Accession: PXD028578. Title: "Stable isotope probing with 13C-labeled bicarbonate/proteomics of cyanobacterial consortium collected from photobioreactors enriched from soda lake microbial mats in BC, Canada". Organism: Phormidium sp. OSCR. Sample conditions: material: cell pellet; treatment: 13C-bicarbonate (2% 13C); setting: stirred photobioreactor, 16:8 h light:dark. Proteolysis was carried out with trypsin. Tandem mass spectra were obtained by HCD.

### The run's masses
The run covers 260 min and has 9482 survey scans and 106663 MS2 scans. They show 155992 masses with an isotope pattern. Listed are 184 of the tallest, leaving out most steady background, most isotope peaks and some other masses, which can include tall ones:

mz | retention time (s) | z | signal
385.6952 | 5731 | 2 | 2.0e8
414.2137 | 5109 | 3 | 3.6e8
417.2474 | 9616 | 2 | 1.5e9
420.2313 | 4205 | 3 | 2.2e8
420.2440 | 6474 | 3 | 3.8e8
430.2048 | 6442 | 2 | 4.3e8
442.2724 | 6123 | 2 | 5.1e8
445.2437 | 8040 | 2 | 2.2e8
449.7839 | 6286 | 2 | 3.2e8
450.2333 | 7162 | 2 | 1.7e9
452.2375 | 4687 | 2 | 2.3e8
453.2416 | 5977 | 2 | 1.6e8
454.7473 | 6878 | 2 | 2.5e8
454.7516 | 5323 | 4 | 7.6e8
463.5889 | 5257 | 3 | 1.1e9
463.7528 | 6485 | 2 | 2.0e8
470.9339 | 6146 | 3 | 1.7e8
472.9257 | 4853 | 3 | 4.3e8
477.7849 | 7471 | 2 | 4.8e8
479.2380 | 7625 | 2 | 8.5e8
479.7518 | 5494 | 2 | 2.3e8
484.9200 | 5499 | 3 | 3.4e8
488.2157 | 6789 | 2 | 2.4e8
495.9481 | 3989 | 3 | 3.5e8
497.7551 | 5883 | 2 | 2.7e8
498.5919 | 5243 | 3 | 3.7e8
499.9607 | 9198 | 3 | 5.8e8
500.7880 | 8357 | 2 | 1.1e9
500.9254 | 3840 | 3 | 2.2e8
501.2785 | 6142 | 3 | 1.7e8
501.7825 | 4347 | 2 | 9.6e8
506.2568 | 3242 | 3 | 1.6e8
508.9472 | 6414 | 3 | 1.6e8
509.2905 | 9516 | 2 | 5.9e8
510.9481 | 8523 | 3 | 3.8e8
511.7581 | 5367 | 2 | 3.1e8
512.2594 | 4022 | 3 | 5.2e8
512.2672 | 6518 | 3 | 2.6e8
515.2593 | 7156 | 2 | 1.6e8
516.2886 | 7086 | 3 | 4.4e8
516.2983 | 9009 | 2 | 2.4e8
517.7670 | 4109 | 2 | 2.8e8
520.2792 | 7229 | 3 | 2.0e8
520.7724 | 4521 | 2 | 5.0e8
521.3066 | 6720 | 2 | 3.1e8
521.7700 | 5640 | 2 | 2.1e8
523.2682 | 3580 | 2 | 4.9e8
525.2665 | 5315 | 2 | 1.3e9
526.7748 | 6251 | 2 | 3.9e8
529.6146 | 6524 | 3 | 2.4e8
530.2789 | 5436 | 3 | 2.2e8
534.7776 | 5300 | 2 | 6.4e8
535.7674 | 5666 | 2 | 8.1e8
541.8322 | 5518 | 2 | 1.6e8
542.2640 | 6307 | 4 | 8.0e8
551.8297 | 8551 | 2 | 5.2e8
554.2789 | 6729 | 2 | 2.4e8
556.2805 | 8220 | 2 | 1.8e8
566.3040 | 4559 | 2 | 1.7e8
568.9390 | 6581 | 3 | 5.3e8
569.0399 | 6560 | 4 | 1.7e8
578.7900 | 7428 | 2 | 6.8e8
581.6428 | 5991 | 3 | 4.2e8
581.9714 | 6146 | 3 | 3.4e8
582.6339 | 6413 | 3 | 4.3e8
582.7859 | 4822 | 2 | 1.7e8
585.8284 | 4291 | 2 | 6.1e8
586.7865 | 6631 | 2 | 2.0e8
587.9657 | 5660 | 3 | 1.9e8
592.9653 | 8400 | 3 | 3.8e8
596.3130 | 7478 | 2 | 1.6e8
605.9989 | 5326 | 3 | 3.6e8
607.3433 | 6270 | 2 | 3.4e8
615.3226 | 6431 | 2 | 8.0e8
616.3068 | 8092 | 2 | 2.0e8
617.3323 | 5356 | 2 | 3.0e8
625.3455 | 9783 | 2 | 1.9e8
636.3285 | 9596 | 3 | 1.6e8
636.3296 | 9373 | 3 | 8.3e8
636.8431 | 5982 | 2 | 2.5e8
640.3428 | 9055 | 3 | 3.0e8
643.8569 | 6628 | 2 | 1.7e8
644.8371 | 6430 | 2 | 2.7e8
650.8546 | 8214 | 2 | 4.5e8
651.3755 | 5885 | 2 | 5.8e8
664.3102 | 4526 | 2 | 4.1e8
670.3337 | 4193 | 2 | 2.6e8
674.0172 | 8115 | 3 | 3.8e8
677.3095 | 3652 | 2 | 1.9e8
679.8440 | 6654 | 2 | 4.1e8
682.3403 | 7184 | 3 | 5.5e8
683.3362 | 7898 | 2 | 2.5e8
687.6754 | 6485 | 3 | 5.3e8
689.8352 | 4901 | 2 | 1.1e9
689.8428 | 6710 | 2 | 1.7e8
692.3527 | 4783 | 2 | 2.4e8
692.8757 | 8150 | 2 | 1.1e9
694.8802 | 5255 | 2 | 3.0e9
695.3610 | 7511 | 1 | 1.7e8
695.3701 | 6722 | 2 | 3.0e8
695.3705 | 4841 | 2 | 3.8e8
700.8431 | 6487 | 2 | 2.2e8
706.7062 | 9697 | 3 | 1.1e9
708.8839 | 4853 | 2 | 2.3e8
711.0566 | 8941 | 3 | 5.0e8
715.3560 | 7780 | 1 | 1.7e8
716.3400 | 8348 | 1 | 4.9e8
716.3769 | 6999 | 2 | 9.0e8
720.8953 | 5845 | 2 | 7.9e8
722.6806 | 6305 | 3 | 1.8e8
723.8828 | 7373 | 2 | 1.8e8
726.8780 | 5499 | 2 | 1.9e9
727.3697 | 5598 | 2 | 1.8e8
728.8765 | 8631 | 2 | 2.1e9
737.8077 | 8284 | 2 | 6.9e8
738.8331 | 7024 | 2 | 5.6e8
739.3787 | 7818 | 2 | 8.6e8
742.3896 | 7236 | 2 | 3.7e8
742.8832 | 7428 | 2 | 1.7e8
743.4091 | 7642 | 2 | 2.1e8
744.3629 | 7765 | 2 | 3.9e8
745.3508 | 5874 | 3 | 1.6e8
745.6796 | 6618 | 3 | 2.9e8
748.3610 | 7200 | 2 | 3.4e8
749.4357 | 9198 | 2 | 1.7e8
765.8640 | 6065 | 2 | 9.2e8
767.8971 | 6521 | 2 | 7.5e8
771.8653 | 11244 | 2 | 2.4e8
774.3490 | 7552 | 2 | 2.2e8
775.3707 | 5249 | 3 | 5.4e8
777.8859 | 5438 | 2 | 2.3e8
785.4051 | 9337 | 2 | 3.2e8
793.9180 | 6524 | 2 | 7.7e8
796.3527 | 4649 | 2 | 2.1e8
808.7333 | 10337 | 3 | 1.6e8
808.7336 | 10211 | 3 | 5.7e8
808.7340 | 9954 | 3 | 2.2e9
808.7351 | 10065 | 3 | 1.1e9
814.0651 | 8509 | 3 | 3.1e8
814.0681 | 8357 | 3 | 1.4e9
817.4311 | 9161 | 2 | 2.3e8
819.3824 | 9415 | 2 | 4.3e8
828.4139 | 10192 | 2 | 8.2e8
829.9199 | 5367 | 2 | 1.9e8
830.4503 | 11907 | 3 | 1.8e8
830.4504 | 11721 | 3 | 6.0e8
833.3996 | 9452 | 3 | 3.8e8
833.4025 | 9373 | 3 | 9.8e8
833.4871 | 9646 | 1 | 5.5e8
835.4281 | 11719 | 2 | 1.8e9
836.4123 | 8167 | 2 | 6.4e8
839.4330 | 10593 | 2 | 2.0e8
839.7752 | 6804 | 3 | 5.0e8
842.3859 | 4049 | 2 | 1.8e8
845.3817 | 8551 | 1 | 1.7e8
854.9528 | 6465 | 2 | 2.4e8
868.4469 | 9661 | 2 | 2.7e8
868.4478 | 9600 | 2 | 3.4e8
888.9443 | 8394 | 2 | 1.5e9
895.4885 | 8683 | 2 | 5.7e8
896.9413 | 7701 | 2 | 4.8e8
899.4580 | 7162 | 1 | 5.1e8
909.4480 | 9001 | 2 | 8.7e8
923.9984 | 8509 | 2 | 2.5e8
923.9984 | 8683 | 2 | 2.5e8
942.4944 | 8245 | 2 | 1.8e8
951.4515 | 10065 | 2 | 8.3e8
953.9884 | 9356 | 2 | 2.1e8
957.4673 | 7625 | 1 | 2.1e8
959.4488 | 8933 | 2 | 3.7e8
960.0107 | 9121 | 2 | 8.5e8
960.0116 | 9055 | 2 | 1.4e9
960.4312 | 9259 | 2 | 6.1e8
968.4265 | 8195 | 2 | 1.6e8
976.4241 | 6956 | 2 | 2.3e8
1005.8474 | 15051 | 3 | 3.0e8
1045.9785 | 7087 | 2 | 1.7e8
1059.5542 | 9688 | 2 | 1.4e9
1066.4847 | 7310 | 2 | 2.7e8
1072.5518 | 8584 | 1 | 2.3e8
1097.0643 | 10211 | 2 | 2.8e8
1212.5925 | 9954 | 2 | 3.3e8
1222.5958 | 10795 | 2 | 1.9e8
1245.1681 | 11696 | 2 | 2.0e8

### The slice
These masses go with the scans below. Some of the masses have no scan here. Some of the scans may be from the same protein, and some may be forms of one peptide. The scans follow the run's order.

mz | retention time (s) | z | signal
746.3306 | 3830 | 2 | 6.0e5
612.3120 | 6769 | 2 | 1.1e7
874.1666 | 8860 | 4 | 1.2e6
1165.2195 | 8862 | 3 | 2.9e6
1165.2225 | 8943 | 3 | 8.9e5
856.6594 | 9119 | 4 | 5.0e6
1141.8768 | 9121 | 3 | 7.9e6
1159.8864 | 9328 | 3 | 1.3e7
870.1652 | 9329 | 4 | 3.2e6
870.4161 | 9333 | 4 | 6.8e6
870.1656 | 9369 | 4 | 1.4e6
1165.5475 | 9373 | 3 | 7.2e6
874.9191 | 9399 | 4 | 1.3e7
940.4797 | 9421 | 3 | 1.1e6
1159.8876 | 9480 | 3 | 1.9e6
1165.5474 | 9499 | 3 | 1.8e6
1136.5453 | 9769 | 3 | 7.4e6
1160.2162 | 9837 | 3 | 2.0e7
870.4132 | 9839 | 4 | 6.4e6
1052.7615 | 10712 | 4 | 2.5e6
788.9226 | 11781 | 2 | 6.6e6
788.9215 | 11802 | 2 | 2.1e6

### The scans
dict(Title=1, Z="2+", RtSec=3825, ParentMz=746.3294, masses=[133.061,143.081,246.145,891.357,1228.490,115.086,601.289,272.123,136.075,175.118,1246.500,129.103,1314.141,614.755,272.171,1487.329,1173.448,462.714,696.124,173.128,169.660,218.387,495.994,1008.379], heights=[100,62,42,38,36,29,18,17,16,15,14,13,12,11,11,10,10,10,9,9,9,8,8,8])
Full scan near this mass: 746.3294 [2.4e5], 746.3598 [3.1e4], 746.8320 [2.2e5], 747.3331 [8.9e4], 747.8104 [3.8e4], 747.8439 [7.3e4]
Assigned peaks: 133.061 y1 +N, 246.145 y2 +I, 601.289 y6, 143.081 b2 +AA, 272.123 b3 +E, 891.357 b8, 1246.500 b12, 1228.490 b12-H2O, 614.755 b12-H2O++, 115.086 a2, 136.075 immonium Y
Leading candidate: AAEYM[+15.9949]THAPNGSIN 80%

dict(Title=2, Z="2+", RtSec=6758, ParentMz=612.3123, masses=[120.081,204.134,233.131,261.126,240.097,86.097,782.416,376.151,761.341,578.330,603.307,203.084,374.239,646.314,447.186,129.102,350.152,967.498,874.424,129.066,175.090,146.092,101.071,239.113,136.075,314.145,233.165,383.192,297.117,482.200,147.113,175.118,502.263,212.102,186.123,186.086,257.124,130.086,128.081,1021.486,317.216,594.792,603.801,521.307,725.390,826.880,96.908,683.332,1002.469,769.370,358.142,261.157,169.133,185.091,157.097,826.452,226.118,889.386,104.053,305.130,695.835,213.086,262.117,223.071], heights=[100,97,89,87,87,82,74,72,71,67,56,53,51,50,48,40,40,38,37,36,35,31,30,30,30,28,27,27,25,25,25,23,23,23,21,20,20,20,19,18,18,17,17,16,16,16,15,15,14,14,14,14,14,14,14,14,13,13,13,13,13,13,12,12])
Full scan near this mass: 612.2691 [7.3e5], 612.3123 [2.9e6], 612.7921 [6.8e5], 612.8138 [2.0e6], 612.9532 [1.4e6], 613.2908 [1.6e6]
Assigned peaks: 147.113 y1 +K, 204.134 y2 +G, 317.216 y3 +L, 374.239 y4 +G, 521.307 y5 +F, 578.330 y6 +G, 725.390 y7 +F, 782.416 y8 +G, 967.498 y10 +GQ, 257.124 b2 +QQ, 314.145 b3 +G, 129.102 y1-H2O, 130.086 y1-NH3, 186.123 y2-H2O, 239.113 b2-H2O, 240.097 b2-NH3, 297.117 b3-NH3, 482.200 b5-NH3, 889.386 b9-H2O, 1002.469 b10-H2O, 101.071 a1, 603.307 prec-H2O++, 603.801 prec-NH3++, 186.086 internal QG, 262.117 internal GFG, 86.097 immonium L/I, 120.081 immonium F
Leading candidate: QQGQGFGFGLGK 99%

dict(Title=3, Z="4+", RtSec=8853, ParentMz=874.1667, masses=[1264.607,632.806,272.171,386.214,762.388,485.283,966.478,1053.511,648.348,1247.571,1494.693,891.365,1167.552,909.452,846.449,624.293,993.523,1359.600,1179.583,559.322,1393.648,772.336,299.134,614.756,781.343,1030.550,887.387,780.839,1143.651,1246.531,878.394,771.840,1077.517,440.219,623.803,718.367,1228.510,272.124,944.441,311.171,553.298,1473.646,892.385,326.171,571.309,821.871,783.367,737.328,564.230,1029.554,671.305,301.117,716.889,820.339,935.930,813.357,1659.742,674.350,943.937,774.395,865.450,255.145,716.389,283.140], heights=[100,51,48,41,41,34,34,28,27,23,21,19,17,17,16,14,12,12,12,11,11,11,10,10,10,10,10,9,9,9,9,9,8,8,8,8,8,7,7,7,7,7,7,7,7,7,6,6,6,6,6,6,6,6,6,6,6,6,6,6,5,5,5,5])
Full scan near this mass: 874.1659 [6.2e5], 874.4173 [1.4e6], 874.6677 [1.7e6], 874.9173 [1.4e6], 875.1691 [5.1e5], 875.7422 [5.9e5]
Assigned peaks: 272.171 y2 +PR, 386.214 y3 +N, 485.283 y4 +V, 648.348 y5 +Y, 762.388 y6 +N, 909.452 y7 +F, 966.478 y8 +G, 1053.511 y9 +S, 1167.552 y10 +N, 1264.607 y11 +P, 632.806 y11++, 1393.648 y12 +E, 1494.693 y13 +T, 272.124 b3 +AAE, 891.365 b8, 1359.600 b13, 1473.646 b14 +N, 737.328 b14++, 780.839 b15++ +S, 1659.742 b16 +V, 943.937 b19++ +GGI, 255.145 y2-NH3, 1247.571 y11-NH3, 623.803 y11-H2O++, 624.293 y11-NH3++, 1228.510 b12-H2O, 614.756 b12-H2O++, 771.840 b15-H2O++, 878.394 b18-H2O++, 283.140 internal APN, 299.134 internal PNS, 311.171 internal VNP, 772.336 b15-H2O++ isotope, 781.343 b15++ isotope, 944.441 b19++ isotope
Leading candidate: AAEYM[+15.9949]THAPNGSINSVGGIITEPNSGFNYVNPR 98%

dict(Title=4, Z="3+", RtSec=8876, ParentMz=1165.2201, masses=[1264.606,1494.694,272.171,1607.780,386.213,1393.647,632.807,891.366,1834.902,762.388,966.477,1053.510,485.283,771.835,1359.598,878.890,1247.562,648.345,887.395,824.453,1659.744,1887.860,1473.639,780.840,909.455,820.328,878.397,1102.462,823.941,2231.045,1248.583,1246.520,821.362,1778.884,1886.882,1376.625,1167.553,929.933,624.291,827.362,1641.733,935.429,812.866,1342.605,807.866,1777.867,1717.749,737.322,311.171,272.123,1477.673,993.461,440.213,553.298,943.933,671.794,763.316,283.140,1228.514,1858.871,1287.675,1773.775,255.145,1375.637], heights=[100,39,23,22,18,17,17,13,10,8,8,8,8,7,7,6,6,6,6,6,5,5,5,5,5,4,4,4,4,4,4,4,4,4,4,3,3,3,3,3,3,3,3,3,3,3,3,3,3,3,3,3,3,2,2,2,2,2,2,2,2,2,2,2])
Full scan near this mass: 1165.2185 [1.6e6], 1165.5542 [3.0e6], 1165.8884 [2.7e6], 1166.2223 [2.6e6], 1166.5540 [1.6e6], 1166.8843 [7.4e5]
The same neutral mass as scan 3, in a different charge state and at about the same time. Recurring here: scan 3's y7, y8, y9, y10, y11, y11++, y12 and y13.
Assigned peaks: 272.171 y2 +PR, 386.213 y3 +N, 485.283 y4 +V, 648.345 y5 +Y, 762.388 y6 +N, 909.455 y7 +F, 966.477 y8 +G, 1053.510 y9 +S, 1167.553 y10 +N, 1264.606 y11 +P, 632.807 y11++, 1393.647 y12 +E, 1494.694 y13 +T, 1607.780 y14 +I, 1834.902 y17 +GGI, 272.123 b3 +AAE, 820.328 b7, 891.366 b8 +A, 1102.462 b10 +PN, 1246.520 b12 +GS, 1359.598 b13 +I, 1473.639 b14 +N, 737.322 b14++, 780.840 b15++ +S, 1659.744 b16 +V, 1773.775 b18 +GG, 887.395 b18++, 1886.882 b19 +I, 943.933 b19++, 255.145 y2-NH3, 624.291 y11-NH3++, 1375.637 y12-H2O, 1376.625 y12-NH3, 1477.673 y13-NH3, 827.362 b8-CH4SO, 1228.514 b12-H2O, 671.794 b13-NH3++, 771.835 b15-H2O++, 1641.733 b16-H2O, 821.362 b16-H2O++, 878.397 b18-H2O++, 878.890 b18-NH3++, 935.429 b19-NH3++, 1858.871 a19, 283.140 internal APN, 311.171 internal VNP
Leading candidate: AAEYM[+15.9949]THAPNGSINSVGGIITEPNSGFNYVNPR 99%

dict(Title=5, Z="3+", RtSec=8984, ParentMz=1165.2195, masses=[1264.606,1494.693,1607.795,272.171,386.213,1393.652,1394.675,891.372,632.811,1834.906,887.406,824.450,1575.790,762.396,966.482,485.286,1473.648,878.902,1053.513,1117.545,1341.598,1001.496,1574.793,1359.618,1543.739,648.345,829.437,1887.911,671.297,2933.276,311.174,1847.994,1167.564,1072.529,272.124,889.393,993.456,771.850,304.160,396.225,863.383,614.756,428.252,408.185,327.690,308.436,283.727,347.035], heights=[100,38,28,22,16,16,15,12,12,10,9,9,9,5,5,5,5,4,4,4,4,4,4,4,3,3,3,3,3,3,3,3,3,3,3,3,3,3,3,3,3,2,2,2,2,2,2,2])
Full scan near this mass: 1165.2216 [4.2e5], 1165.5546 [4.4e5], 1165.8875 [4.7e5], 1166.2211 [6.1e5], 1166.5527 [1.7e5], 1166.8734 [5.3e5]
Same neutral mass as scan 3, at another charge, but 2 min later. Shared peaks include scan 3's y6, y8, y9, y10, y11, y11++, y12 and y13.
Assigned peaks: 272.171 y2 +PR, 386.213 y3 +N, 485.286 y4 +V, 648.345 y5 +Y, 762.396 y6 +N, 966.482 y8 +GF, 1053.513 y9 +S, 1167.564 y10 +N, 1264.606 y11 +P, 632.811 y11++, 1393.652 y12 +E, 1494.693 y13 +T, 1607.795 y14 +I, 1834.906 y17 +GGI, 272.124 b3 +AAE, 891.372 b8, 1359.618 b13, 1473.648 b14 +N, 887.406 b18++, 614.756 b12-H2O++, 1341.598 b13-H2O, 671.297 b13-H2O++, 771.850 b15-H2O++, 311.174 internal VNP
Leading candidate: AAEYM[+15.9949]THAPNGSINSVGGIITEPNSGFNYVNPR 98%

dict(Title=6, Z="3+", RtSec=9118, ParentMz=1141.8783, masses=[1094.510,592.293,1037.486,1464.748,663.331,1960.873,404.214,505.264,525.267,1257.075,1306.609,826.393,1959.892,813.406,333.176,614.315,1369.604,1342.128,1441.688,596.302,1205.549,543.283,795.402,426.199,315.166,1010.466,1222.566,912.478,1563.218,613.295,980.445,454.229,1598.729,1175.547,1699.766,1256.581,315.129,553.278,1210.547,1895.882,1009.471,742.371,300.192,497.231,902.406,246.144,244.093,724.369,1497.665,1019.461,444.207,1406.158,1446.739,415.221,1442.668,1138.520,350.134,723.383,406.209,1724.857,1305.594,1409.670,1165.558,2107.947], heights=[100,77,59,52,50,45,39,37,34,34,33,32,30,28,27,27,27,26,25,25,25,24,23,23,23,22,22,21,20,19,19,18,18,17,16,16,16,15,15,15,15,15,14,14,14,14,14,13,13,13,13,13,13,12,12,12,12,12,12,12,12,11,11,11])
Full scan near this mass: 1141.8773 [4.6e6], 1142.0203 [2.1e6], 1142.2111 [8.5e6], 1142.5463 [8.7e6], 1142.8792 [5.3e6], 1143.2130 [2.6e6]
Assigned peaks: 333.176 y3 +EGK, 404.214 y4 +A, 505.264 y5 +T, 592.293 y6 +S, 663.331 y7 +A, 826.393 y8 +Y, 1037.486 y10 +PN, 1094.510 y11 +G, 1222.566 y12 +Q, 1369.604 y13 +M[+15.9949], 1497.665 y14 +Q, 1598.729 y15 +T, 1699.766 y16 +T, 1959.892 y18 +PY, 980.445 y18++, 1256.581 y22++, 300.192 b3 +SLV, 415.221 b4 +D, 543.283 b6 +GA, 614.315 b7 +A, 742.371 b8 +Q, 813.406 b9 +A, 912.478 b10 +V, 1464.748 b14, 1724.857 b16 +PY, 1165.558 b21++, 315.166 y3-H2O, 1205.549 y12-NH3, 1895.882 y18-CH4SO, 454.229 b5-H2O, 525.267 b6-H2O, 596.302 b7-H2O, 724.369 b8-H2O, 795.402 b9-H2O, 1446.739 b14-H2O, 244.093 internal DGA, 315.129 internal DGAA, 406.209 internal YNK, 553.278 internal YNKF, 1257.075 y22++ isotope
Leading candidate: SLVDGAAQAVYNKFPYTTQM[+15.9949]QGPNYASTAEGK 99%

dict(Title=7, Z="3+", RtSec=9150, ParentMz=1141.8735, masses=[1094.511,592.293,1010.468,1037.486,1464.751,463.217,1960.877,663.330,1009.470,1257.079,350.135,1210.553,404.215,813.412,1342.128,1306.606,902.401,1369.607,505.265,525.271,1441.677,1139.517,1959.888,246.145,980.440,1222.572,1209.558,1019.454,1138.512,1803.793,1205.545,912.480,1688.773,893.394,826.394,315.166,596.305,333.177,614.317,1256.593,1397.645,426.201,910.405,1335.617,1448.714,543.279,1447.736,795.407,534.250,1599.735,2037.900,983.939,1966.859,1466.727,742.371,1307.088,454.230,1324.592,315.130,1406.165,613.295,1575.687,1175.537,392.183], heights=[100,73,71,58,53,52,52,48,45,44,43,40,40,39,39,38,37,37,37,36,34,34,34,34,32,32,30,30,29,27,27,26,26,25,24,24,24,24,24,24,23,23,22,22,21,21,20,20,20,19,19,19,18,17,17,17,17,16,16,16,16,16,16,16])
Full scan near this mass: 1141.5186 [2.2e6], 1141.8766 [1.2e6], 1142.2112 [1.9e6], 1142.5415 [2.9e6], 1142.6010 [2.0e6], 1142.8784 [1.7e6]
The same precursor as scan 6. The peaks in common include scan 6's y8, y10, y11, y12, y13, y18, y18++ and y22++.
Assigned peaks: 333.177 y3 +EGK, 404.215 y4 +A, 505.265 y5 +T, 592.293 y6 +S, 663.330 y7 +A, 826.394 y8 +Y, 1037.486 y10 +PN, 1094.511 y11 +G, 1222.572 y12 +Q, 1369.607 y13 +M[+15.9949], 1959.888 y18, 980.440 y18++, 1256.593 y22++, 543.279 b6, 614.317 b7 +A, 742.371 b8 +Q, 813.412 b9 +A, 912.480 b10 +V, 1464.751 b14, 315.166 y3-H2O, 1205.545 y12-NH3, 454.230 b5-H2O, 525.271 b6-H2O, 596.305 b7-H2O, 795.407 b9-H2O, 1447.736 b14-NH3, 315.130 internal DGAA, 463.217 internal PYTT, 1960.877 y18 isotope
Leading candidate: SLVDGAAQAVYNKFPYTTQM[+15.9949]QGPNYASTAEGK 99%

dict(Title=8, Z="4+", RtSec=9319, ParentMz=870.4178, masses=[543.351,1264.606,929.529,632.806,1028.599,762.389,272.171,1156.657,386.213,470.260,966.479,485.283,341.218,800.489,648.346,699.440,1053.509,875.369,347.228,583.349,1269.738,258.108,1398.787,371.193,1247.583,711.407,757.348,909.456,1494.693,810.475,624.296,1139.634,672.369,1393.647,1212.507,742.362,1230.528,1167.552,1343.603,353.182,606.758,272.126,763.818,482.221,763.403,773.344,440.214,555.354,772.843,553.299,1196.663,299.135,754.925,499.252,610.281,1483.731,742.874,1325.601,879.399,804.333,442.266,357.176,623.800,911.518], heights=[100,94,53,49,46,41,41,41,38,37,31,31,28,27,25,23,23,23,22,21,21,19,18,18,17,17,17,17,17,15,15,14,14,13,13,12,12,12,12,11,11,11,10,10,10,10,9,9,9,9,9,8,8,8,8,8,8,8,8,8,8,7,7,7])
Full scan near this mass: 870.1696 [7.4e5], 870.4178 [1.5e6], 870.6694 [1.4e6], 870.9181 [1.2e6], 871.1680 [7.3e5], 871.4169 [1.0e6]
Assigned peaks: 272.171 y2 +PR, 386.213 y3 +N, 485.283 y4 +V, 648.346 y5 +Y, 762.389 y6 +N, 909.456 y7 +F, 966.479 y8 +G, 1053.509 y9 +S, 1167.552 y10 +N, 1264.606 y11 +P, 632.806 y11++, 1393.647 y12 +E, 1494.693 y13 +T, 272.126 b3 +AAE, 804.333 b7, 875.369 b8 +A, 1230.528 b12, 1343.603 b13 +I, 772.843 b15++ +NS, 879.399 b18++ +VGG, 1247.583 y11-NH3, 623.800 y11-H2O++, 624.296 y11-NH3++, 1212.507 b12-H2O, 606.758 b12-H2O++, 1325.601 b13-H2O, 299.135 internal PNS, 341.218 internal GGII, 773.344 b15++ isotope
Leading candidate: AAEYMTHAPNGSINSVGGIITEPNSGFNYVNPR picked at isotope +1 99%

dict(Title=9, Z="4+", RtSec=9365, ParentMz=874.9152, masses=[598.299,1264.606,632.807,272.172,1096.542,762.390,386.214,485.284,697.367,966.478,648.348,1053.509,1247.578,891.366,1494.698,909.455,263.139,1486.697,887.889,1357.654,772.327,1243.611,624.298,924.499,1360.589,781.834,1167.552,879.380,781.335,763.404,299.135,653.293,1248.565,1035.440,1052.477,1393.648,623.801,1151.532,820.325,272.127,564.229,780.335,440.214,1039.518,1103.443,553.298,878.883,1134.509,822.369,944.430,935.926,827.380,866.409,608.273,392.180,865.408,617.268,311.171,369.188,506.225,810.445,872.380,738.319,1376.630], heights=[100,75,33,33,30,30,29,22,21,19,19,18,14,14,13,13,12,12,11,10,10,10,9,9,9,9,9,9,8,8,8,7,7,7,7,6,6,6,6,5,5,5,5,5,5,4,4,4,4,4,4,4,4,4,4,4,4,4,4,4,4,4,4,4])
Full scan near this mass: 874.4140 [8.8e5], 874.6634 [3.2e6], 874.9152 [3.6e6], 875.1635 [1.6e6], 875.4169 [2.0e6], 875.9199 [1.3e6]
Assigned peaks: 272.172 y2 +PR, 386.214 y3 +N, 485.284 y4 +V, 648.348 y5 +Y, 762.390 y6 +N, 909.455 y7 +F, 966.478 y8 +G, 1053.509 y9 +S, 1167.552 y10 +N, 1264.606 y11 +P, 632.807 y11++, 1393.648 y12 +E, 1494.698 y13 +T, 272.127 b3 +AAE, 820.325 b7, 891.366 b8 +A, 1103.443 b10 +PN[+0.9840], 1360.589 b13 +GSI, 781.335 b15++ +NS, 887.889 b18++ +VGG, 944.430 b19++ +I, 369.188 y3-NH3, 1247.578 y11-NH3, 623.801 y11-H2O++, 624.298 y11-NH3++, 1376.630 y12-NH3, 772.327 b15-H2O++, 878.883 b18-H2O++, 879.380 b18-NH3++, 935.926 b19-NH3++, 263.139 internal YV, 299.135 internal PNS, 311.171 internal VNP, 617.268 internal PNSGFN, 781.834 b15++ isotope
Leading candidate: AAEYM[+15.9949]THAPN[+0.9840]GSINSVGGIITEPNSGFNYVNPR picked at isotope +2 90%

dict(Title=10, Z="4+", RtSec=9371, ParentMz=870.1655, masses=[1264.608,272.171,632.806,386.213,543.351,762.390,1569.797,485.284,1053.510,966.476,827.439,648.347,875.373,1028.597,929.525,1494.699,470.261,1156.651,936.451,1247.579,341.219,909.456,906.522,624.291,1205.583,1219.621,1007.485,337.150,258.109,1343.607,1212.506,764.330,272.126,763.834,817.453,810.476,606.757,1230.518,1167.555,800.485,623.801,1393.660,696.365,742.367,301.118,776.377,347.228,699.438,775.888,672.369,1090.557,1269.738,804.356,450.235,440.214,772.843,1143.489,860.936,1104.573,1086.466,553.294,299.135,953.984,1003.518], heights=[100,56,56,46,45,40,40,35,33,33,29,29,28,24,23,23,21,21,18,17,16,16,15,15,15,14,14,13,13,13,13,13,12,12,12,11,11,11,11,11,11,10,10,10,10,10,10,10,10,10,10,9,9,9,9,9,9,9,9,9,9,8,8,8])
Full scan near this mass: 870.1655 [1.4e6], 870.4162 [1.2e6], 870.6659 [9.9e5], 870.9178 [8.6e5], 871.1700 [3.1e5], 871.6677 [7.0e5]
Relative to scan 5, the neutral mass is about 16.00 Da lighter. Shared peaks include that scan's y6, y8, y9, y10, y11, y11++, y12 and y13. Moved by the same mass: that scan's b8 to 875.373, b13 to 1343.607.
Assigned peaks: 272.171 y2 +PR, 386.213 y3 +N, 485.284 y4 +V, 648.347 y5 +Y, 762.390 y6 +N, 909.456 y7 +F, 966.476 y8 +G, 1053.510 y9 +S, 1167.555 y10 +N, 1264.608 y11 +P, 632.806 y11++, 1393.660 y12 +E, 1494.699 y13 +T, 860.936 y15++ +II, 272.126 b3 +AAE, 875.373 b8, 1086.466 b10 +PN, 1143.489 b11 +G, 1230.518 b12 +S, 1343.607 b13 +I, 772.843 b15++ +NS, 1247.579 y11-NH3, 623.801 y11-H2O++, 624.291 y11-NH3++, 1212.506 b12-H2O, 606.757 b12-H2O++, 763.834 b15-H2O++, 764.330 b15-NH3++, 299.135 internal PNS, 341.219 internal GGII
Leading candidate: AAEYMTHAPNGSINSVGGIITEPNSGFNYVNPR 99%

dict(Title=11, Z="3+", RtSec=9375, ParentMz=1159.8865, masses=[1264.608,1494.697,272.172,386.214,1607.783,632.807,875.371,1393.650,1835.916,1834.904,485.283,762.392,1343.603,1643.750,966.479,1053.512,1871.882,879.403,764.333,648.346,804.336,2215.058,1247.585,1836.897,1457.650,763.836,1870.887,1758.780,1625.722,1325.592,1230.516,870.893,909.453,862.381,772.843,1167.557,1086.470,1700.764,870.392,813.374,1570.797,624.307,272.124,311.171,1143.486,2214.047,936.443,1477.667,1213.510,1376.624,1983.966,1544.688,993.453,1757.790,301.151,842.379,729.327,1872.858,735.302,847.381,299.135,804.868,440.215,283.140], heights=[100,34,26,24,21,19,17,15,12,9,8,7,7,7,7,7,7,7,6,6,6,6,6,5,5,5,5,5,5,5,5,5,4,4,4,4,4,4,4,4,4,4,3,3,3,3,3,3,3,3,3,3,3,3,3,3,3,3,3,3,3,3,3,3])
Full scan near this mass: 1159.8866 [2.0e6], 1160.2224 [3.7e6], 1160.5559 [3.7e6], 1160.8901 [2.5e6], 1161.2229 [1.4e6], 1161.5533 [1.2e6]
Same neutral mass as scan 10, at another charge and at about the same time. Recurring here: scan 10's y7, y8, y9, y10, y11, y11++, y12 and y13.
Assigned peaks: 272.172 y2 +PR, 386.214 y3 +N, 485.283 y4 +V, 648.346 y5 +Y, 762.392 y6 +N, 909.453 y7 +F, 966.479 y8 +G, 1053.512 y9 +S, 1167.557 y10 +N, 1264.608 y11 +P, 632.807 y11++, 1393.650 y12 +E, 1494.697 y13 +T, 1607.783 y14 +I, 1834.904 y17 +GGI, 272.124 b3 +AAE, 804.336 b7, 875.371 b8 +A, 1086.470 b10 +PN, 1143.486 b11 +G, 1230.516 b12 +S, 1343.603 b13 +I, 1457.650 b14 +N, 729.327 b14++, 1544.688 b15 +S, 772.843 b15++, 1643.750 b16 +V, 1700.764 b17 +G, 1757.790 b18 +G, 879.403 b18++, 1870.887 b19 +I, 1983.966 b20 +I, 2214.047 b22 +TE, 1247.585 y11-NH3, 1376.624 y12-NH3, 1477.667 y13-NH3, 1325.592 b13-H2O, 763.836 b15-H2O++, 764.333 b15-NH3++, 813.374 b16-H2O++, 842.379 b17-NH3++, 870.392 b18-H2O++, 870.893 b18-NH3++, 847.381 a8, 283.140 internal APN, 299.135 internal PNS, 301.151 internal NSV, 311.171 internal VNP, 1758.780 b18 isotope, 1835.916 y17 isotope, 1871.882 b19 isotope, 2215.058 b22 isotope
Leading candidate: AAEYMTHAPNGSINSVGGIITEPNSGFNYVNPR 99%

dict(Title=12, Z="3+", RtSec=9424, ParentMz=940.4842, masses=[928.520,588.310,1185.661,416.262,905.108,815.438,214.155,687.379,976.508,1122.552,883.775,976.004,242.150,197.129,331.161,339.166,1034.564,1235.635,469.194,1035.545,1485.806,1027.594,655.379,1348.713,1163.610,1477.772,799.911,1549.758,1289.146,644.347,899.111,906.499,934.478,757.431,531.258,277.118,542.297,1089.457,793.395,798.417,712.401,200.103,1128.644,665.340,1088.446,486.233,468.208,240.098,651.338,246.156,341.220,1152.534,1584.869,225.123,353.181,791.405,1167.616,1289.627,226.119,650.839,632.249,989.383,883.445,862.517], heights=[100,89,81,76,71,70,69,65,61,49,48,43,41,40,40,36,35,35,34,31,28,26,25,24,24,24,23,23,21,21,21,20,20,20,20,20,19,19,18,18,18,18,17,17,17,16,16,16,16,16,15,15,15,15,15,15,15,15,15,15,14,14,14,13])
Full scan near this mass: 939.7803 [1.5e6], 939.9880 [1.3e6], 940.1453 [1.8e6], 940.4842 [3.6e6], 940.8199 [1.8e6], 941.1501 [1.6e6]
Assigned peaks: 246.156 y2 +AR, 416.262 y4 +GI, 588.310 y6 +GD, 687.379 y7 +V, 815.438 y8 +Q, 928.520 y9 +L, 1027.594 y10 +V, 1128.644 y11 +T, 1185.661 y12 +G, 1485.806 y15 +SNV, 1584.869 y16 +V, 1289.146 y24++, 242.150 b2 +QI, 798.417 y8-NH3, 225.123 b2-NH3, 353.181 b3-H2O, 468.208 b4-H2O, 469.194 b4-NH3, 989.383 b8-H2O, 1088.446 b9-H2O, 214.155 a2, 934.478 prec-NH3+++, 341.220 internal VLQ, 1089.457 b9-H2O isotope
Leading candidate: QIEDYDQDVKVSNVGTVLQVGDGIAR picked at isotope +1 90%

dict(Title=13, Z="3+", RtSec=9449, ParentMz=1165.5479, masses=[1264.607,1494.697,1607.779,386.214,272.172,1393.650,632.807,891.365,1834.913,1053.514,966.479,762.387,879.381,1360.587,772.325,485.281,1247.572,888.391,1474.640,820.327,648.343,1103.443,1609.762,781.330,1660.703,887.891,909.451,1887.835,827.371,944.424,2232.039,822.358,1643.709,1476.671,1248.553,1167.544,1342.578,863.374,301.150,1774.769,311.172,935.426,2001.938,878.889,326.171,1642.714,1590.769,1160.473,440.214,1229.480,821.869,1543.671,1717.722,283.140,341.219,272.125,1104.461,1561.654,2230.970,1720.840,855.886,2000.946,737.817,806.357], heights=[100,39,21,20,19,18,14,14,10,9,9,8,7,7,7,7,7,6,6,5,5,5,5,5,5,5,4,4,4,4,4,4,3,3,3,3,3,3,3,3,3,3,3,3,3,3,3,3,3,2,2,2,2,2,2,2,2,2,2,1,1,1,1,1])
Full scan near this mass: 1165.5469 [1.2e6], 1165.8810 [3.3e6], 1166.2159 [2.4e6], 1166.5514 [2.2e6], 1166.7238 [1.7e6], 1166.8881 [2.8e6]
Against scan 4, this peptide measures about 0.98 Da heavier. Recurring here: that scan's y9, y10, y11, y11++, y12, y13, y14 and y17. Moved by the same mass, divided by the ion's charge: that scan's b10 to 1103.443, b13 to 1360.587, b14 to 1474.640, b14++ to 737.817, b15++ to 781.330.
Assigned peaks: 272.172 y2 +PR, 386.214 y3 +N, 485.281 y4 +V, 648.343 y5 +Y, 762.387 y6 +N, 909.451 y7 +F, 966.479 y8 +G, 1053.514 y9 +S, 1167.544 y10 +N, 1264.607 y11 +P, 632.807 y11++, 1393.650 y12 +E, 1494.697 y13 +T, 1607.779 y14 +I, 1720.840 y15 +I, 1834.913 y17 +GG, 272.125 b3 +AAE, 820.327 b7, 891.365 b8 +A, 1103.443 b10 +PN[+0.9840], 1160.473 b11 +G, 1360.587 b13 +SI, 1474.640 b14 +N, 737.817 b14++, 1561.654 b15 +S, 781.330 b15++, 1660.703 b16 +V, 1717.722 b17 +G, 1774.769 b18 +G, 887.891 b18++, 1887.835 b19 +I, 944.424 b19++, 2000.946 b20 +I, 1247.572 y11-NH3, 1476.671 y13-H2O, 1590.769 y14-NH3, 827.371 b8-CH4SO, 1229.480 b12-H2O, 1342.578 b13-H2O, 772.325 b15-H2O++, 1642.714 b16-H2O, 1643.709 b16-NH3, 821.869 b16-H2O++, 822.358 b16-NH3++, 878.889 b18-H2O++, 879.381 b18-NH3++, 935.426 b19-H2O++, 863.374 a8, 283.140 internal NSV-H2O, 301.150 internal NSV, 311.172 internal VNP, 341.219 internal GGII, 888.391 b18++ isotope, 2001.938 b20 isotope
Leading candidate: AAEYM[+15.9949]THAPN[+0.9840]GSINSVGGIITEPNSGFNYVNPR 95%

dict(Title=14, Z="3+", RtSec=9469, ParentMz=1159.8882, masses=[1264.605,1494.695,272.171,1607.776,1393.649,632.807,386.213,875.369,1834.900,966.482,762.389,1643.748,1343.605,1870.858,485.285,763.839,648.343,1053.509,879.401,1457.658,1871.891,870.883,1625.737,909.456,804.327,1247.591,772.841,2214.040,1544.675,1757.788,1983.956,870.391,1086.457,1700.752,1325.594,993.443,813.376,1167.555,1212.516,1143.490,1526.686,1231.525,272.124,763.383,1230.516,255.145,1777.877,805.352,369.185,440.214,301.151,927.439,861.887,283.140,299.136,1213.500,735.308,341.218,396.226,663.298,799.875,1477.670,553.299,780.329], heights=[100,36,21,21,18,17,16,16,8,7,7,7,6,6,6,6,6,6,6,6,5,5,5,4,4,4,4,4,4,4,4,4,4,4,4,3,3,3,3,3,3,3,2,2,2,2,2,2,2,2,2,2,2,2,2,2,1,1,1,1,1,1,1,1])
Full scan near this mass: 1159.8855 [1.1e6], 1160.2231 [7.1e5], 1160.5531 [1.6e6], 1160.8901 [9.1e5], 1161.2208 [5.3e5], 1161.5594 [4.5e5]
The same precursor as scan 11, but 2 min later. The peaks in common include that scan's y9, y10, y11, y11++, y12, y13, y14 and y17.
Assigned peaks: 272.171 y2 +PR, 386.213 y3 +N, 485.285 y4 +V, 648.343 y5 +Y, 762.389 y6 +N, 909.456 y7 +F, 966.482 y8 +G, 1053.509 y9 +S, 1167.555 y10 +N, 1264.605 y11 +P, 632.807 y11++, 1393.649 y12 +E, 1494.695 y13 +T, 1607.776 y14 +I, 1777.877 y16 +GI, 1834.900 y17 +G, 272.124 b3 +AAE, 804.327 b7, 875.369 b8 +A, 1086.457 b10 +PN, 1143.490 b11 +G, 1230.516 b12 +S, 1343.605 b13 +I, 1457.658 b14 +N, 1544.675 b15 +S, 772.841 b15++, 1643.748 b16 +V, 1700.752 b17 +G, 1757.788 b18 +G, 879.401 b18++, 1870.858 b19 +I, 1983.956 b20 +I, 2214.040 b22 +TE, 255.145 y2-NH3, 369.185 y3-NH3, 1247.591 y11-NH3, 1477.670 y13-NH3, 1212.516 b12-H2O, 1213.500 b12-NH3, 1325.594 b13-H2O, 663.298 b13-H2O++, 1526.686 b15-H2O, 763.839 b15-H2O++, 1625.737 b16-H2O, 813.376 b16-H2O++, 870.391 b18-H2O++, 870.883 b18-NH3++, 927.439 b19-NH3++, 283.140 internal APN, 299.136 internal PNS, 301.151 internal NSV, 341.218 internal GGII, 1231.525 b12 isotope
Leading candidate: AAEYMTHAPNGSINSVGGIITEPNSGFNYVNPR 99%

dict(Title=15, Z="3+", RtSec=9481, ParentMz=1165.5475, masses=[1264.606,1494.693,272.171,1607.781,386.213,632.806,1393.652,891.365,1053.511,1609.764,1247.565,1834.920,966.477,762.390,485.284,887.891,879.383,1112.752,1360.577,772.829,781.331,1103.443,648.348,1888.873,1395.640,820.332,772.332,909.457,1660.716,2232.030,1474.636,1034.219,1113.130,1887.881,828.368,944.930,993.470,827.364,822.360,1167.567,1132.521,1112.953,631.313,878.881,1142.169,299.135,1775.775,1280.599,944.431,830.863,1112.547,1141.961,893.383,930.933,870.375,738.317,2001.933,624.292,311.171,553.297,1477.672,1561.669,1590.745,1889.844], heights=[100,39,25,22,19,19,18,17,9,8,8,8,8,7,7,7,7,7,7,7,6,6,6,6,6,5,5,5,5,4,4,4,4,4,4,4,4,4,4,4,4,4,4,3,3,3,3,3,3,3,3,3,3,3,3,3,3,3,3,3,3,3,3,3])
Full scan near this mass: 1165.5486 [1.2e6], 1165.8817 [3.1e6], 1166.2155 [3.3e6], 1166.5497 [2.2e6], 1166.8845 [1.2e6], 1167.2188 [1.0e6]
Same precursor as scan 13. Recurring here: scan 13's y9, y10, y11, y11++, y12, y13, y14 and y17.
Assigned peaks: 272.171 y2 +PR, 386.213 y3 +N, 485.284 y4 +V, 648.348 y5 +Y, 762.390 y6 +N, 909.457 y7 +F, 966.477 y8 +G, 1053.511 y9 +S, 1167.567 y10 +N, 1264.606 y11 +P, 632.806 y11++, 1393.652 y12 +E, 1494.693 y13 +T, 1607.781 y14 +I, 1834.920 y17 +GGI, 820.332 b7, 891.365 b8 +A, 1103.443 b10 +PN[+0.9840], 1360.577 b13 +GSI, 1474.636 b14 +N, 1561.669 b15 +S, 781.331 b15++, 1660.716 b16 +V, 830.863 b16++, 887.891 b18++ +GG, 1887.881 b19 +I, 944.431 b19++, 631.313 y5-NH3, 1247.565 y11-NH3, 624.292 y11-NH3++, 1477.672 y13-NH3, 1590.745 y14-NH3, 827.364 b8-CH4SO, 772.332 b15-H2O++, 772.829 b15-NH3++, 822.360 b16-NH3++, 878.881 b18-H2O++, 879.383 b18-NH3++, 299.135 internal PNS, 311.171 internal VNP, 828.368 b8-CH4SO isotope, 944.930 b19++ isotope, 1888.873 b19 isotope
Leading candidate: AAEYM[+15.9949]THAPN[+0.9840]GSINSVGGIITEPNSGFNYVNPR 95%

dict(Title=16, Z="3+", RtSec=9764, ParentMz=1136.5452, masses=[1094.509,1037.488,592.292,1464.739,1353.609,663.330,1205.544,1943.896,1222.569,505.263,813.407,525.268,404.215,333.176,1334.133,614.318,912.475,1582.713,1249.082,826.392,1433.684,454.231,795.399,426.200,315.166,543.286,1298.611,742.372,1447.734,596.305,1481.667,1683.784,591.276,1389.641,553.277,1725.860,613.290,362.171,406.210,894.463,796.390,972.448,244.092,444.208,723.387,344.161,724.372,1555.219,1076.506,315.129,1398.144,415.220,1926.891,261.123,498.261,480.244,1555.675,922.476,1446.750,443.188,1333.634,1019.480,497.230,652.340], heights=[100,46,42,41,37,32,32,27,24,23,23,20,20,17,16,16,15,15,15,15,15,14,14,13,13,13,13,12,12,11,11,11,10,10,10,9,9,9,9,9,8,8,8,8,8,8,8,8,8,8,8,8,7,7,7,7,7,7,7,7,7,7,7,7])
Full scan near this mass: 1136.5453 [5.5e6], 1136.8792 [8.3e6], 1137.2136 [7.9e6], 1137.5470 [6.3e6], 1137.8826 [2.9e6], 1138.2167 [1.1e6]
Relative to scan 7, this peptide measures about 15.98 Da lighter. Shared peaks include scan 7's y4, y5, y6, y7, y8, y10, y11 and y12. Shifted by that mass, divided by the ion's charge: scan 7's y13 to 1353.609, y18 to 1943.896, y18++ to 972.448.
Assigned peaks: 333.176 y3 +EGK, 404.215 y4 +A, 505.263 y5 +T, 592.292 y6 +S, 663.330 y7 +A, 826.392 y8 +Y, 1037.488 y10 +PN, 1094.509 y11 +G, 1222.569 y12 +Q, 1353.609 y13 +M, 1481.667 y14 +Q, 1582.713 y15 +T, 1683.784 y16 +T, 1943.896 y18 +PY, 972.448 y18++, 1333.634 y24++, 415.220 b4, 543.286 b6 +GA, 614.318 b7 +A, 742.372 b8 +Q, 813.407 b9 +A, 912.475 b10 +V, 1464.739 b14, 315.166 y3-H2O, 1019.480 y10-H2O, 1076.506 y11-H2O, 1205.544 y12-NH3, 454.231 b5-H2O, 525.268 b6-H2O, 596.305 b7-H2O, 724.372 b8-H2O, 795.399 b9-H2O, 796.390 b9-NH3, 894.463 b10-H2O, 1446.750 b14-H2O, 1447.734 b14-NH3, 244.092 internal DGA, 261.123 internal PY, 315.129 internal DGAA, 344.161 internal PYT-H2O, 362.171 internal PYT, 406.210 internal YNK, 553.277 internal YNKF, 591.276 internal PYTTQ, 1334.133 y24++ isotope
Leading candidate: SLVDGAAQAVYNKFPYTTQMQGPNYASTAEGK 99%

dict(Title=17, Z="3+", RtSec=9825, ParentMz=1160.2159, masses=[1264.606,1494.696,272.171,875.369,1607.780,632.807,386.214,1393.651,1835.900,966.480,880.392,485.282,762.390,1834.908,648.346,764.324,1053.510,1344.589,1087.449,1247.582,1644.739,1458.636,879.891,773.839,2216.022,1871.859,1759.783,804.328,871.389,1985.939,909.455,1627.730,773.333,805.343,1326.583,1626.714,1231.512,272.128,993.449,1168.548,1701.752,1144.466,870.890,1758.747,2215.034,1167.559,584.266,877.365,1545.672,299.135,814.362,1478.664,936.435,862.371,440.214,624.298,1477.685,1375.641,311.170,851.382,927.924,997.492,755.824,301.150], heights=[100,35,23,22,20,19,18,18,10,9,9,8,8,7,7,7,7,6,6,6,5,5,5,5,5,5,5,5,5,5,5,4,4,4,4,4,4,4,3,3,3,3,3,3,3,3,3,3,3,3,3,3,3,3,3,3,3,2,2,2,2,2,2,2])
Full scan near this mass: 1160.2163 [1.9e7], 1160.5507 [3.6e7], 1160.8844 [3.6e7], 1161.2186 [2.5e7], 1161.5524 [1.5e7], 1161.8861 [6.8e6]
Against scan 14, the neutral mass is about 0.98 Da heavier. Shared peaks include that scan's y9, y10, y11, y11++, y12, y13, y14 and y17. Moved by the same mass: scan 14's b10 to 1087.449, b11 to 1144.466, b12 to 1231.512, b13 to 1344.589, b14 to 1458.636.
Assigned peaks: 272.171 y2 +PR, 386.214 y3 +N, 485.282 y4 +V, 648.346 y5 +Y, 762.390 y6 +N, 909.455 y7 +F, 966.480 y8 +G, 1053.510 y9 +S, 1167.559 y10 +N, 1264.606 y11 +P, 632.807 y11++, 1393.651 y12 +E, 1494.696 y13 +T, 1607.780 y14 +I, 1834.908 y17 +GGI, 272.128 b3 +AAE, 804.328 b7, 875.369 b8 +A, 1087.449 b10 +PN[+0.9840], 1144.466 b11 +G, 1231.512 b12 +S, 1344.589 b13 +I, 1458.636 b14 +N, 1545.672 b15 +S, 773.333 b15++, 1644.739 b16 +V, 1701.752 b17 +G, 851.382 b17++, 879.891 b18++ +G, 1871.859 b19 +I, 936.435 b19++, 2215.034 b22 +ITE, 1247.582 y11-NH3, 624.298 y11-NH3++, 1375.641 y12-H2O, 1477.685 y13-NH3, 1326.583 b13-H2O, 764.324 b15-H2O++, 1626.714 b16-H2O, 814.362 b16-NH3++, 870.890 b18-H2O++, 927.924 b19-NH3++, 299.135 internal PNS, 301.150 internal NSV, 311.170 internal VNP, 584.266 internal PN[+0.9840]GSIN, 773.839 b15++ isotope, 871.389 b18-H2O++ isotope, 880.392 b18++ isotope, 1627.730 b16-H2O isotope, 1835.900 y17 isotope, 2216.022 b22 isotope
Leading candidate: AAEYMTHAPN[+0.9840]GSINSVGGIITEPNSGFNYVNPR 98%

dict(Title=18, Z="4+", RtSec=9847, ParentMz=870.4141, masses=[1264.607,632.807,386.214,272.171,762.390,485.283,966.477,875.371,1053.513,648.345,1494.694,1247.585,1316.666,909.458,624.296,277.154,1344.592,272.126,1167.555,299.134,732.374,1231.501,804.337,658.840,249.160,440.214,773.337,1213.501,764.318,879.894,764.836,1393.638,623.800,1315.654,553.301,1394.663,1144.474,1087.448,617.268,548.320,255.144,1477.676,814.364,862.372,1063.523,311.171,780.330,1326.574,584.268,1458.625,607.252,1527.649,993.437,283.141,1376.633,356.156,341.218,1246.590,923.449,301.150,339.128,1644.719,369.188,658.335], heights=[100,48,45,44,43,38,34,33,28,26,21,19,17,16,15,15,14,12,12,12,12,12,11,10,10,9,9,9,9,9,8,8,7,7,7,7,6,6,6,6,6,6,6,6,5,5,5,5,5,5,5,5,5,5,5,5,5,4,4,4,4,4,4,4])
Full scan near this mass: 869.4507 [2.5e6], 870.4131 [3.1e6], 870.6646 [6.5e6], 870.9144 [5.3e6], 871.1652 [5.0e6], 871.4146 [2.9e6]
The same neutral mass as scan 17, at another charge and at about the same time. The peaks in common include that scan's y7, y8, y9, y10, y11, y11++, y12 and y13.
Assigned peaks: 272.171 y2 +PR, 386.214 y3 +N, 485.283 y4 +V, 648.345 y5 +Y, 762.390 y6 +N, 909.458 y7 +F, 966.477 y8 +G, 1053.513 y9 +S, 1167.555 y10 +N, 1264.607 y11 +P, 632.807 y11++, 1393.638 y12 +E, 1494.694 y13 +T, 272.126 b3 +AAE, 804.337 b7, 875.371 b8 +A, 1087.448 b10 +PN[+0.9840], 1144.474 b11 +G, 1231.501 b12 +S, 1344.592 b13 +I, 1458.625 b14 +N, 773.337 b15++ +S, 1644.719 b16 +V, 879.894 b18++ +GG, 255.144 y2-NH3, 369.188 y3-NH3, 1246.590 y11-H2O, 1247.585 y11-NH3, 623.800 y11-H2O++, 624.296 y11-NH3++, 1376.633 y12-NH3, 1477.676 y13-NH3, 1213.501 b12-H2O, 607.252 b12-H2O++, 1326.574 b13-H2O, 1527.649 b15-H2O, 814.364 b16-NH3++, 283.141 internal NSV-H2O, 299.134 internal PNS, 301.150 internal NSV, 311.171 internal VNP, 341.218 internal GGII, 356.156 internal PNSG, 584.268 internal PN[+0.9840]GSIN, 617.268 internal PNSGFN
Leading candidate: AAEYMTHAPN[+0.9840]GSINSVGGIITEPNSGFNYVNPR 98%

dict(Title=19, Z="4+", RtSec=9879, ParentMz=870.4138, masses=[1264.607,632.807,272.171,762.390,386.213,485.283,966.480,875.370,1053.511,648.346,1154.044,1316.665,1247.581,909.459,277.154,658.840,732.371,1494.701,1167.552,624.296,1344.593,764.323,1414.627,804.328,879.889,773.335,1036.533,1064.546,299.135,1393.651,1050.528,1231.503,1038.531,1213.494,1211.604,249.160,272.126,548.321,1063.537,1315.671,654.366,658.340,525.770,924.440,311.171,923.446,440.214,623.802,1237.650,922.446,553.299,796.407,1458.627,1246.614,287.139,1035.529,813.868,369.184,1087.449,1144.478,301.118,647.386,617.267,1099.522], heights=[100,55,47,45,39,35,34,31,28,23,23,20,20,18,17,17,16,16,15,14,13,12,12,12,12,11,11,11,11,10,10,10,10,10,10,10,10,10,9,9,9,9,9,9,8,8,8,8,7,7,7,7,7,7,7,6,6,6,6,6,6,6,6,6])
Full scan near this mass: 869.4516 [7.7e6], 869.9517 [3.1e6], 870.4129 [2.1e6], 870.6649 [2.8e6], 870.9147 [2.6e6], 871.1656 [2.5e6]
The same neutral mass as scan 17, in a different charge state. Recurring here: scan 17's y7, y8, y9, y10, y11, y11++, y12 and y13.
Assigned peaks: 272.171 y2 +PR, 386.213 y3 +N, 485.283 y4 +V, 648.346 y5 +Y, 762.390 y6 +N, 909.459 y7 +F, 966.480 y8 +G, 1053.511 y9 +S, 1167.552 y10 +N, 1264.607 y11 +P, 632.807 y11++, 1393.651 y12 +E, 1494.701 y13 +T, 272.126 b3 +AAE, 804.328 b7, 875.370 b8 +A, 1087.449 b10 +PN[+0.9840], 1144.478 b11 +G, 1231.503 b12 +S, 1344.593 b13 +I, 1458.627 b14 +N, 773.335 b15++ +S, 879.889 b18++ +VGG, 369.184 y3-NH3, 1247.581 y11-NH3, 623.802 y11-H2O++, 624.296 y11-NH3++, 1213.494 b12-H2O, 764.323 b15-H2O++, 813.868 b16-H2O++, 299.135 internal PNS, 311.171 internal VNP, 617.267 internal PNSGFN
Leading candidate: AAEYMTHAPN[+0.9840]GSINSVGGIITEPNSGFNYVNPR 98%

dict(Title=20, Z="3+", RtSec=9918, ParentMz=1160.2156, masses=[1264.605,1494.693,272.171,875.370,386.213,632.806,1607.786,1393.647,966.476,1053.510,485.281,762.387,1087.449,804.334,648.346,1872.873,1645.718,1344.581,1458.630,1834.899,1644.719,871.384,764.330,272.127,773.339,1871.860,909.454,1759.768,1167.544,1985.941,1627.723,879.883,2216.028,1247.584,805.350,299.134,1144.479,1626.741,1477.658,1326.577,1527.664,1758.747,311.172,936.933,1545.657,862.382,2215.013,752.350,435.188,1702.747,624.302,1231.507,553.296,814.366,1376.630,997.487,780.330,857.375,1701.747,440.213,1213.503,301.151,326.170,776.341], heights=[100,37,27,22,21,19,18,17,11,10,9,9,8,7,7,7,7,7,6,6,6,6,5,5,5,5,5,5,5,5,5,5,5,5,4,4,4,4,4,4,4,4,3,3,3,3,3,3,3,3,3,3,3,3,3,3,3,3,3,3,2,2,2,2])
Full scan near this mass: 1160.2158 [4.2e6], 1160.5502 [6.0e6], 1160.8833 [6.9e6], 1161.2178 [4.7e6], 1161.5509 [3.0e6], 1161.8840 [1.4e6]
The same precursor as scan 17, but 2 min later. Shared peaks include scan 17's y9, y10, y11, y11++, y12, y13, y14 and y17.
Assigned peaks: 272.171 y2 +PR, 386.213 y3 +N, 485.281 y4 +V, 648.346 y5 +Y, 762.387 y6 +N, 909.454 y7 +F, 966.476 y8 +G, 1053.510 y9 +S, 1167.544 y10 +N, 1264.605 y11 +P, 632.806 y11++, 1393.647 y12 +E, 1494.693 y13 +T, 1607.786 y14 +I, 1834.899 y17 +GGI, 272.127 b3 +AAE, 435.188 b4 +Y, 804.334 b7 +MTH, 875.370 b8 +A, 1087.449 b10 +PN[+0.9840], 1144.479 b11 +G, 1231.507 b12 +S, 1344.581 b13 +I, 1458.630 b14 +N, 1545.657 b15 +S, 773.339 b15++, 1644.719 b16 +V, 1701.747 b17 +G, 879.883 b18++ +G, 1871.860 b19 +I, 2215.013 b22 +ITE, 1247.584 y11-NH3, 1376.630 y12-NH3, 1477.658 y13-NH3, 1213.503 b12-H2O, 1326.577 b13-H2O, 1527.664 b15-H2O, 764.330 b15-H2O++, 871.384 b18-NH3++, 776.341 a7, 299.134 internal PNS, 301.151 internal NSV, 311.172 internal VNP, 1645.718 b16 isotope, 1702.747 b17 isotope, 1872.873 b19 isotope, 2216.028 b22 isotope
Leading candidate: AAEYMTHAPN[+0.9840]GSINSVGGIITEPNSGFNYVNPR 98%

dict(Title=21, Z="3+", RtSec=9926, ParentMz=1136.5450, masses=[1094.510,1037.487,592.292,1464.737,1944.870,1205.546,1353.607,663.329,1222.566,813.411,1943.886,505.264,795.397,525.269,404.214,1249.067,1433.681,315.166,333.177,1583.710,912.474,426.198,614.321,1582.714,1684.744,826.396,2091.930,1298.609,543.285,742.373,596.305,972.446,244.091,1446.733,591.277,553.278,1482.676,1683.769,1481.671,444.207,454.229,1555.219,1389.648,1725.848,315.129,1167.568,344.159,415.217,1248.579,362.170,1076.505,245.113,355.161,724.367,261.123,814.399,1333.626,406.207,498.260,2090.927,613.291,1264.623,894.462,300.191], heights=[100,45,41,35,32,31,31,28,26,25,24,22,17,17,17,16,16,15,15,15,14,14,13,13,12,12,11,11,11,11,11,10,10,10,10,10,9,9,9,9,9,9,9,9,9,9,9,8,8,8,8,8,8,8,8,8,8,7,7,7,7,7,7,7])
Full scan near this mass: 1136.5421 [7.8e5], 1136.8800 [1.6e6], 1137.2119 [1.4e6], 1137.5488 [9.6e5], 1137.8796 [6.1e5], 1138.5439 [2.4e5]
Same precursor as scan 16, but 3 min later. The peaks in common include scan 16's y12, y13, y14, y15, y16, y18, y18++ and y24++.
Assigned peaks: 333.177 y3 +EGK, 404.214 y4 +A, 505.264 y5 +T, 592.292 y6 +S, 663.329 y7 +A, 826.396 y8 +Y, 1037.487 y10 +PN, 1094.510 y11 +G, 1222.566 y12 +Q, 1353.607 y13 +M, 1481.671 y14 +Q, 1582.714 y15 +T, 1683.769 y16 +T, 1943.886 y18 +PY, 972.446 y18++, 2090.927 y19 +F, 1248.579 y22++ +YNK, 1333.626 y24++ +AV, 300.191 b3 +SLV, 415.217 b4 +D, 543.285 b6 +GA, 614.321 b7 +A, 742.373 b8 +Q, 813.411 b9 +A, 912.474 b10 +V, 1464.737 b14, 315.166 y3-H2O, 1076.505 y11-H2O, 1205.546 y12-NH3, 454.229 b5-H2O, 525.269 b6-H2O, 596.305 b7-H2O, 724.367 b8-H2O, 795.397 b9-H2O, 894.462 b10-H2O, 1446.733 b14-H2O, 244.091 internal DGA, 261.123 internal PY, 315.129 internal DGAA, 344.159 internal PYT-H2O, 362.170 internal PYT, 406.207 internal YNK, 553.278 internal YNKF, 591.277 internal PYTTQ, 1482.676 y14 isotope, 1583.710 y15 isotope, 2091.930 y19 isotope
Leading candidate: SLVDGAAQAVYNKFPYTTQMQGPNYASTAEGK 99%

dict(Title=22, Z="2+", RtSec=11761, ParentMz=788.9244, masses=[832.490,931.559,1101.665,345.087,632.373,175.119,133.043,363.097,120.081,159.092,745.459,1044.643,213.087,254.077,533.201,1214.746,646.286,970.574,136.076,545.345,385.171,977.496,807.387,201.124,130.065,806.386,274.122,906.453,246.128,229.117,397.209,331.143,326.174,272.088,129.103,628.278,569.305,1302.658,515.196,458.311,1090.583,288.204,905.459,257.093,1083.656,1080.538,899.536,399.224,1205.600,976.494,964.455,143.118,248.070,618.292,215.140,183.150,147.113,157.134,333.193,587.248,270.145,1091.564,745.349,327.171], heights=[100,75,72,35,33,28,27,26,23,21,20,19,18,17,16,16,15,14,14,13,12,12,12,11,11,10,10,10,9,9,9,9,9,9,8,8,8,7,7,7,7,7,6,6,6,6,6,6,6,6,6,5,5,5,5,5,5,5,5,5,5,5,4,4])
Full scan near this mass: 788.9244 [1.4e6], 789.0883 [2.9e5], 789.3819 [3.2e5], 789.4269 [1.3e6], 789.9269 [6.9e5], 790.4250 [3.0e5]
Assigned peaks: 175.119 y1 +R, 288.204 y2 +L, 458.311 y4 +GL, 545.345 y5 +S, 632.373 y6 +S, 745.459 y7 +I, 832.490 y8 +S, 931.559 y9 +V, 1044.643 y10 +L, 1101.665 y11 +G, 1214.746 y12 +L, 363.097 b3 +DSC[+57.0215], 533.201 b5 +LG, 646.286 b6 +L, 745.349 b7 +V, 1083.656 y11-H2O, 345.087 b3-H2O, 515.196 b5-H2O, 628.278 b6-H2O, 618.292 a6, 201.124 internal SI, 246.128 internal C[+57.0215]L-CO, 248.070 internal SC[+57.0215], 274.122 internal C[+57.0215]L, 331.143 internal C[+57.0215]LG, 133.043 immonium C(cam)
Leading candidate: DSC[+57.0215]LGLVSISSGLLR 99%

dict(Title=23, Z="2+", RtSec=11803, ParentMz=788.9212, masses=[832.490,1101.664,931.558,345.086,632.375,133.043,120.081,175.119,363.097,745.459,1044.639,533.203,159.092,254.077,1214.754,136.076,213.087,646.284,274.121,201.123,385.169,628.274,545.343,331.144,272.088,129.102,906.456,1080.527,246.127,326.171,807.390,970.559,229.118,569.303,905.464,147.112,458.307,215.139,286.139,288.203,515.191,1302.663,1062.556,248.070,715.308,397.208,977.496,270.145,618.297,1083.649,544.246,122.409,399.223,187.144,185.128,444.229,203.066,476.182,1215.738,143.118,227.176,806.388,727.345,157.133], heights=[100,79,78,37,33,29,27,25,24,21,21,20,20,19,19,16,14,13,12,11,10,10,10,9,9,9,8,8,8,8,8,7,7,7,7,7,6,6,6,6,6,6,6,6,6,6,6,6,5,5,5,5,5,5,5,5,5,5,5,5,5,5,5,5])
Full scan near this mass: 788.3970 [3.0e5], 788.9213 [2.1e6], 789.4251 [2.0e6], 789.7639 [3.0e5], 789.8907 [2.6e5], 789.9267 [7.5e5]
Same precursor as scan 22. Recurring here: that scan's y5, y6, y7, y8, y9, y10, y11 and y12.
Assigned peaks: 175.119 y1 +R, 288.203 y2 +L, 458.307 y4 +GL, 545.343 y5 +S, 632.375 y6 +S, 745.459 y7 +I, 832.490 y8 +S, 931.558 y9 +V, 1044.639 y10 +L, 1101.664 y11 +G, 1214.754 y12 +L, 203.066 b2 +DS, 363.097 b3 +C[+57.0215], 476.182 b4 +L, 533.203 b5 +G, 646.284 b6 +L, 1083.649 y11-H2O, 345.086 b3-H2O, 515.191 b5-H2O, 628.274 b6-H2O, 727.345 b7-H2O, 618.297 a6, 201.123 internal SI, 227.176 internal LL, 246.127 internal C[+57.0215]L-CO, 248.070 internal SC[+57.0215], 274.121 internal C[+57.0215]L, 331.144 internal C[+57.0215]LG, 444.229 internal C[+57.0215]LGL, 133.043 immonium C(cam)
Leading candidate: DSC[+57.0215]LGLVSISSGLLR 99%

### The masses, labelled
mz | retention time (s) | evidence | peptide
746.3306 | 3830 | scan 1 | AAEYM[+15.9949]THAPNGSIN (uncertain)
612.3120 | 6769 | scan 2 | QQGQGFGFGLGK
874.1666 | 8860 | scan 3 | AAEYM[+15.9949]THAPNGSINSVGGIITEPNSGFNYVNPR
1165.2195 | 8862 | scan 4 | AAEYM[+15.9949]THAPNGSINSVGGIITEPNSGFNYVNPR
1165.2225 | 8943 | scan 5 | AAEYM[+15.9949]THAPNGSINSVGGIITEPNSGFNYVNPR
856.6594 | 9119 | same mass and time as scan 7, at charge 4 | SLVDGAAQAVYNKFPYTTQM[+15.9949]QGPNYASTAEGK
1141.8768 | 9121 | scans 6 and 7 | SLVDGAAQAVYNKFPYTTQM[+15.9949]QGPNYASTAEGK
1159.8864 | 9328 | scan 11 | AAEYMTHAPNGSINSVGGIITEPNSGFNYVNPR
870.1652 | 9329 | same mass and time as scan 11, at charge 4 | AAEYMTHAPNGSINSVGGIITEPNSGFNYVNPR
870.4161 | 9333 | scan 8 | AAEYMTHAPNGSINSVGGIITEPNSGFNYVNPR picked at isotope +1
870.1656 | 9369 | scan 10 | AAEYMTHAPNGSINSVGGIITEPNSGFNYVNPR
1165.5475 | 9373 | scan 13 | AAEYM[+15.9949]THAPN[+0.9840]GSINSVGGIITEPNSGFNYVNPR
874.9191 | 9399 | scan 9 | AAEYM[+15.9949]THAPN[+0.9840]GSINSVGGIITEPNSGFNYVNPR picked at isotope +2
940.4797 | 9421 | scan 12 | QIEDYDQDVKVSNVGTVLQVGDGIAR picked at isotope +1
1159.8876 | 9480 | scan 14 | AAEYMTHAPNGSINSVGGIITEPNSGFNYVNPR
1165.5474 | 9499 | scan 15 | AAEYM[+15.9949]THAPN[+0.9840]GSINSVGGIITEPNSGFNYVNPR
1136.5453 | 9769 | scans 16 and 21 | SLVDGAAQAVYNKFPYTTQMQGPNYASTAEGK
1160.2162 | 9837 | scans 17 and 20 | AAEYMTHAPN[+0.9840]GSINSVGGIITEPNSGFNYVNPR
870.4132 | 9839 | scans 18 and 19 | AAEYMTHAPN[+0.9840]GSINSVGGIITEPNSGFNYVNPR
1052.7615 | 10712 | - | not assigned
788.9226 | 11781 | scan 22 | DSC[+57.0215]LGLVSISSGLLR
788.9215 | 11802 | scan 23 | DSC[+57.0215]LGLVSISSGLLR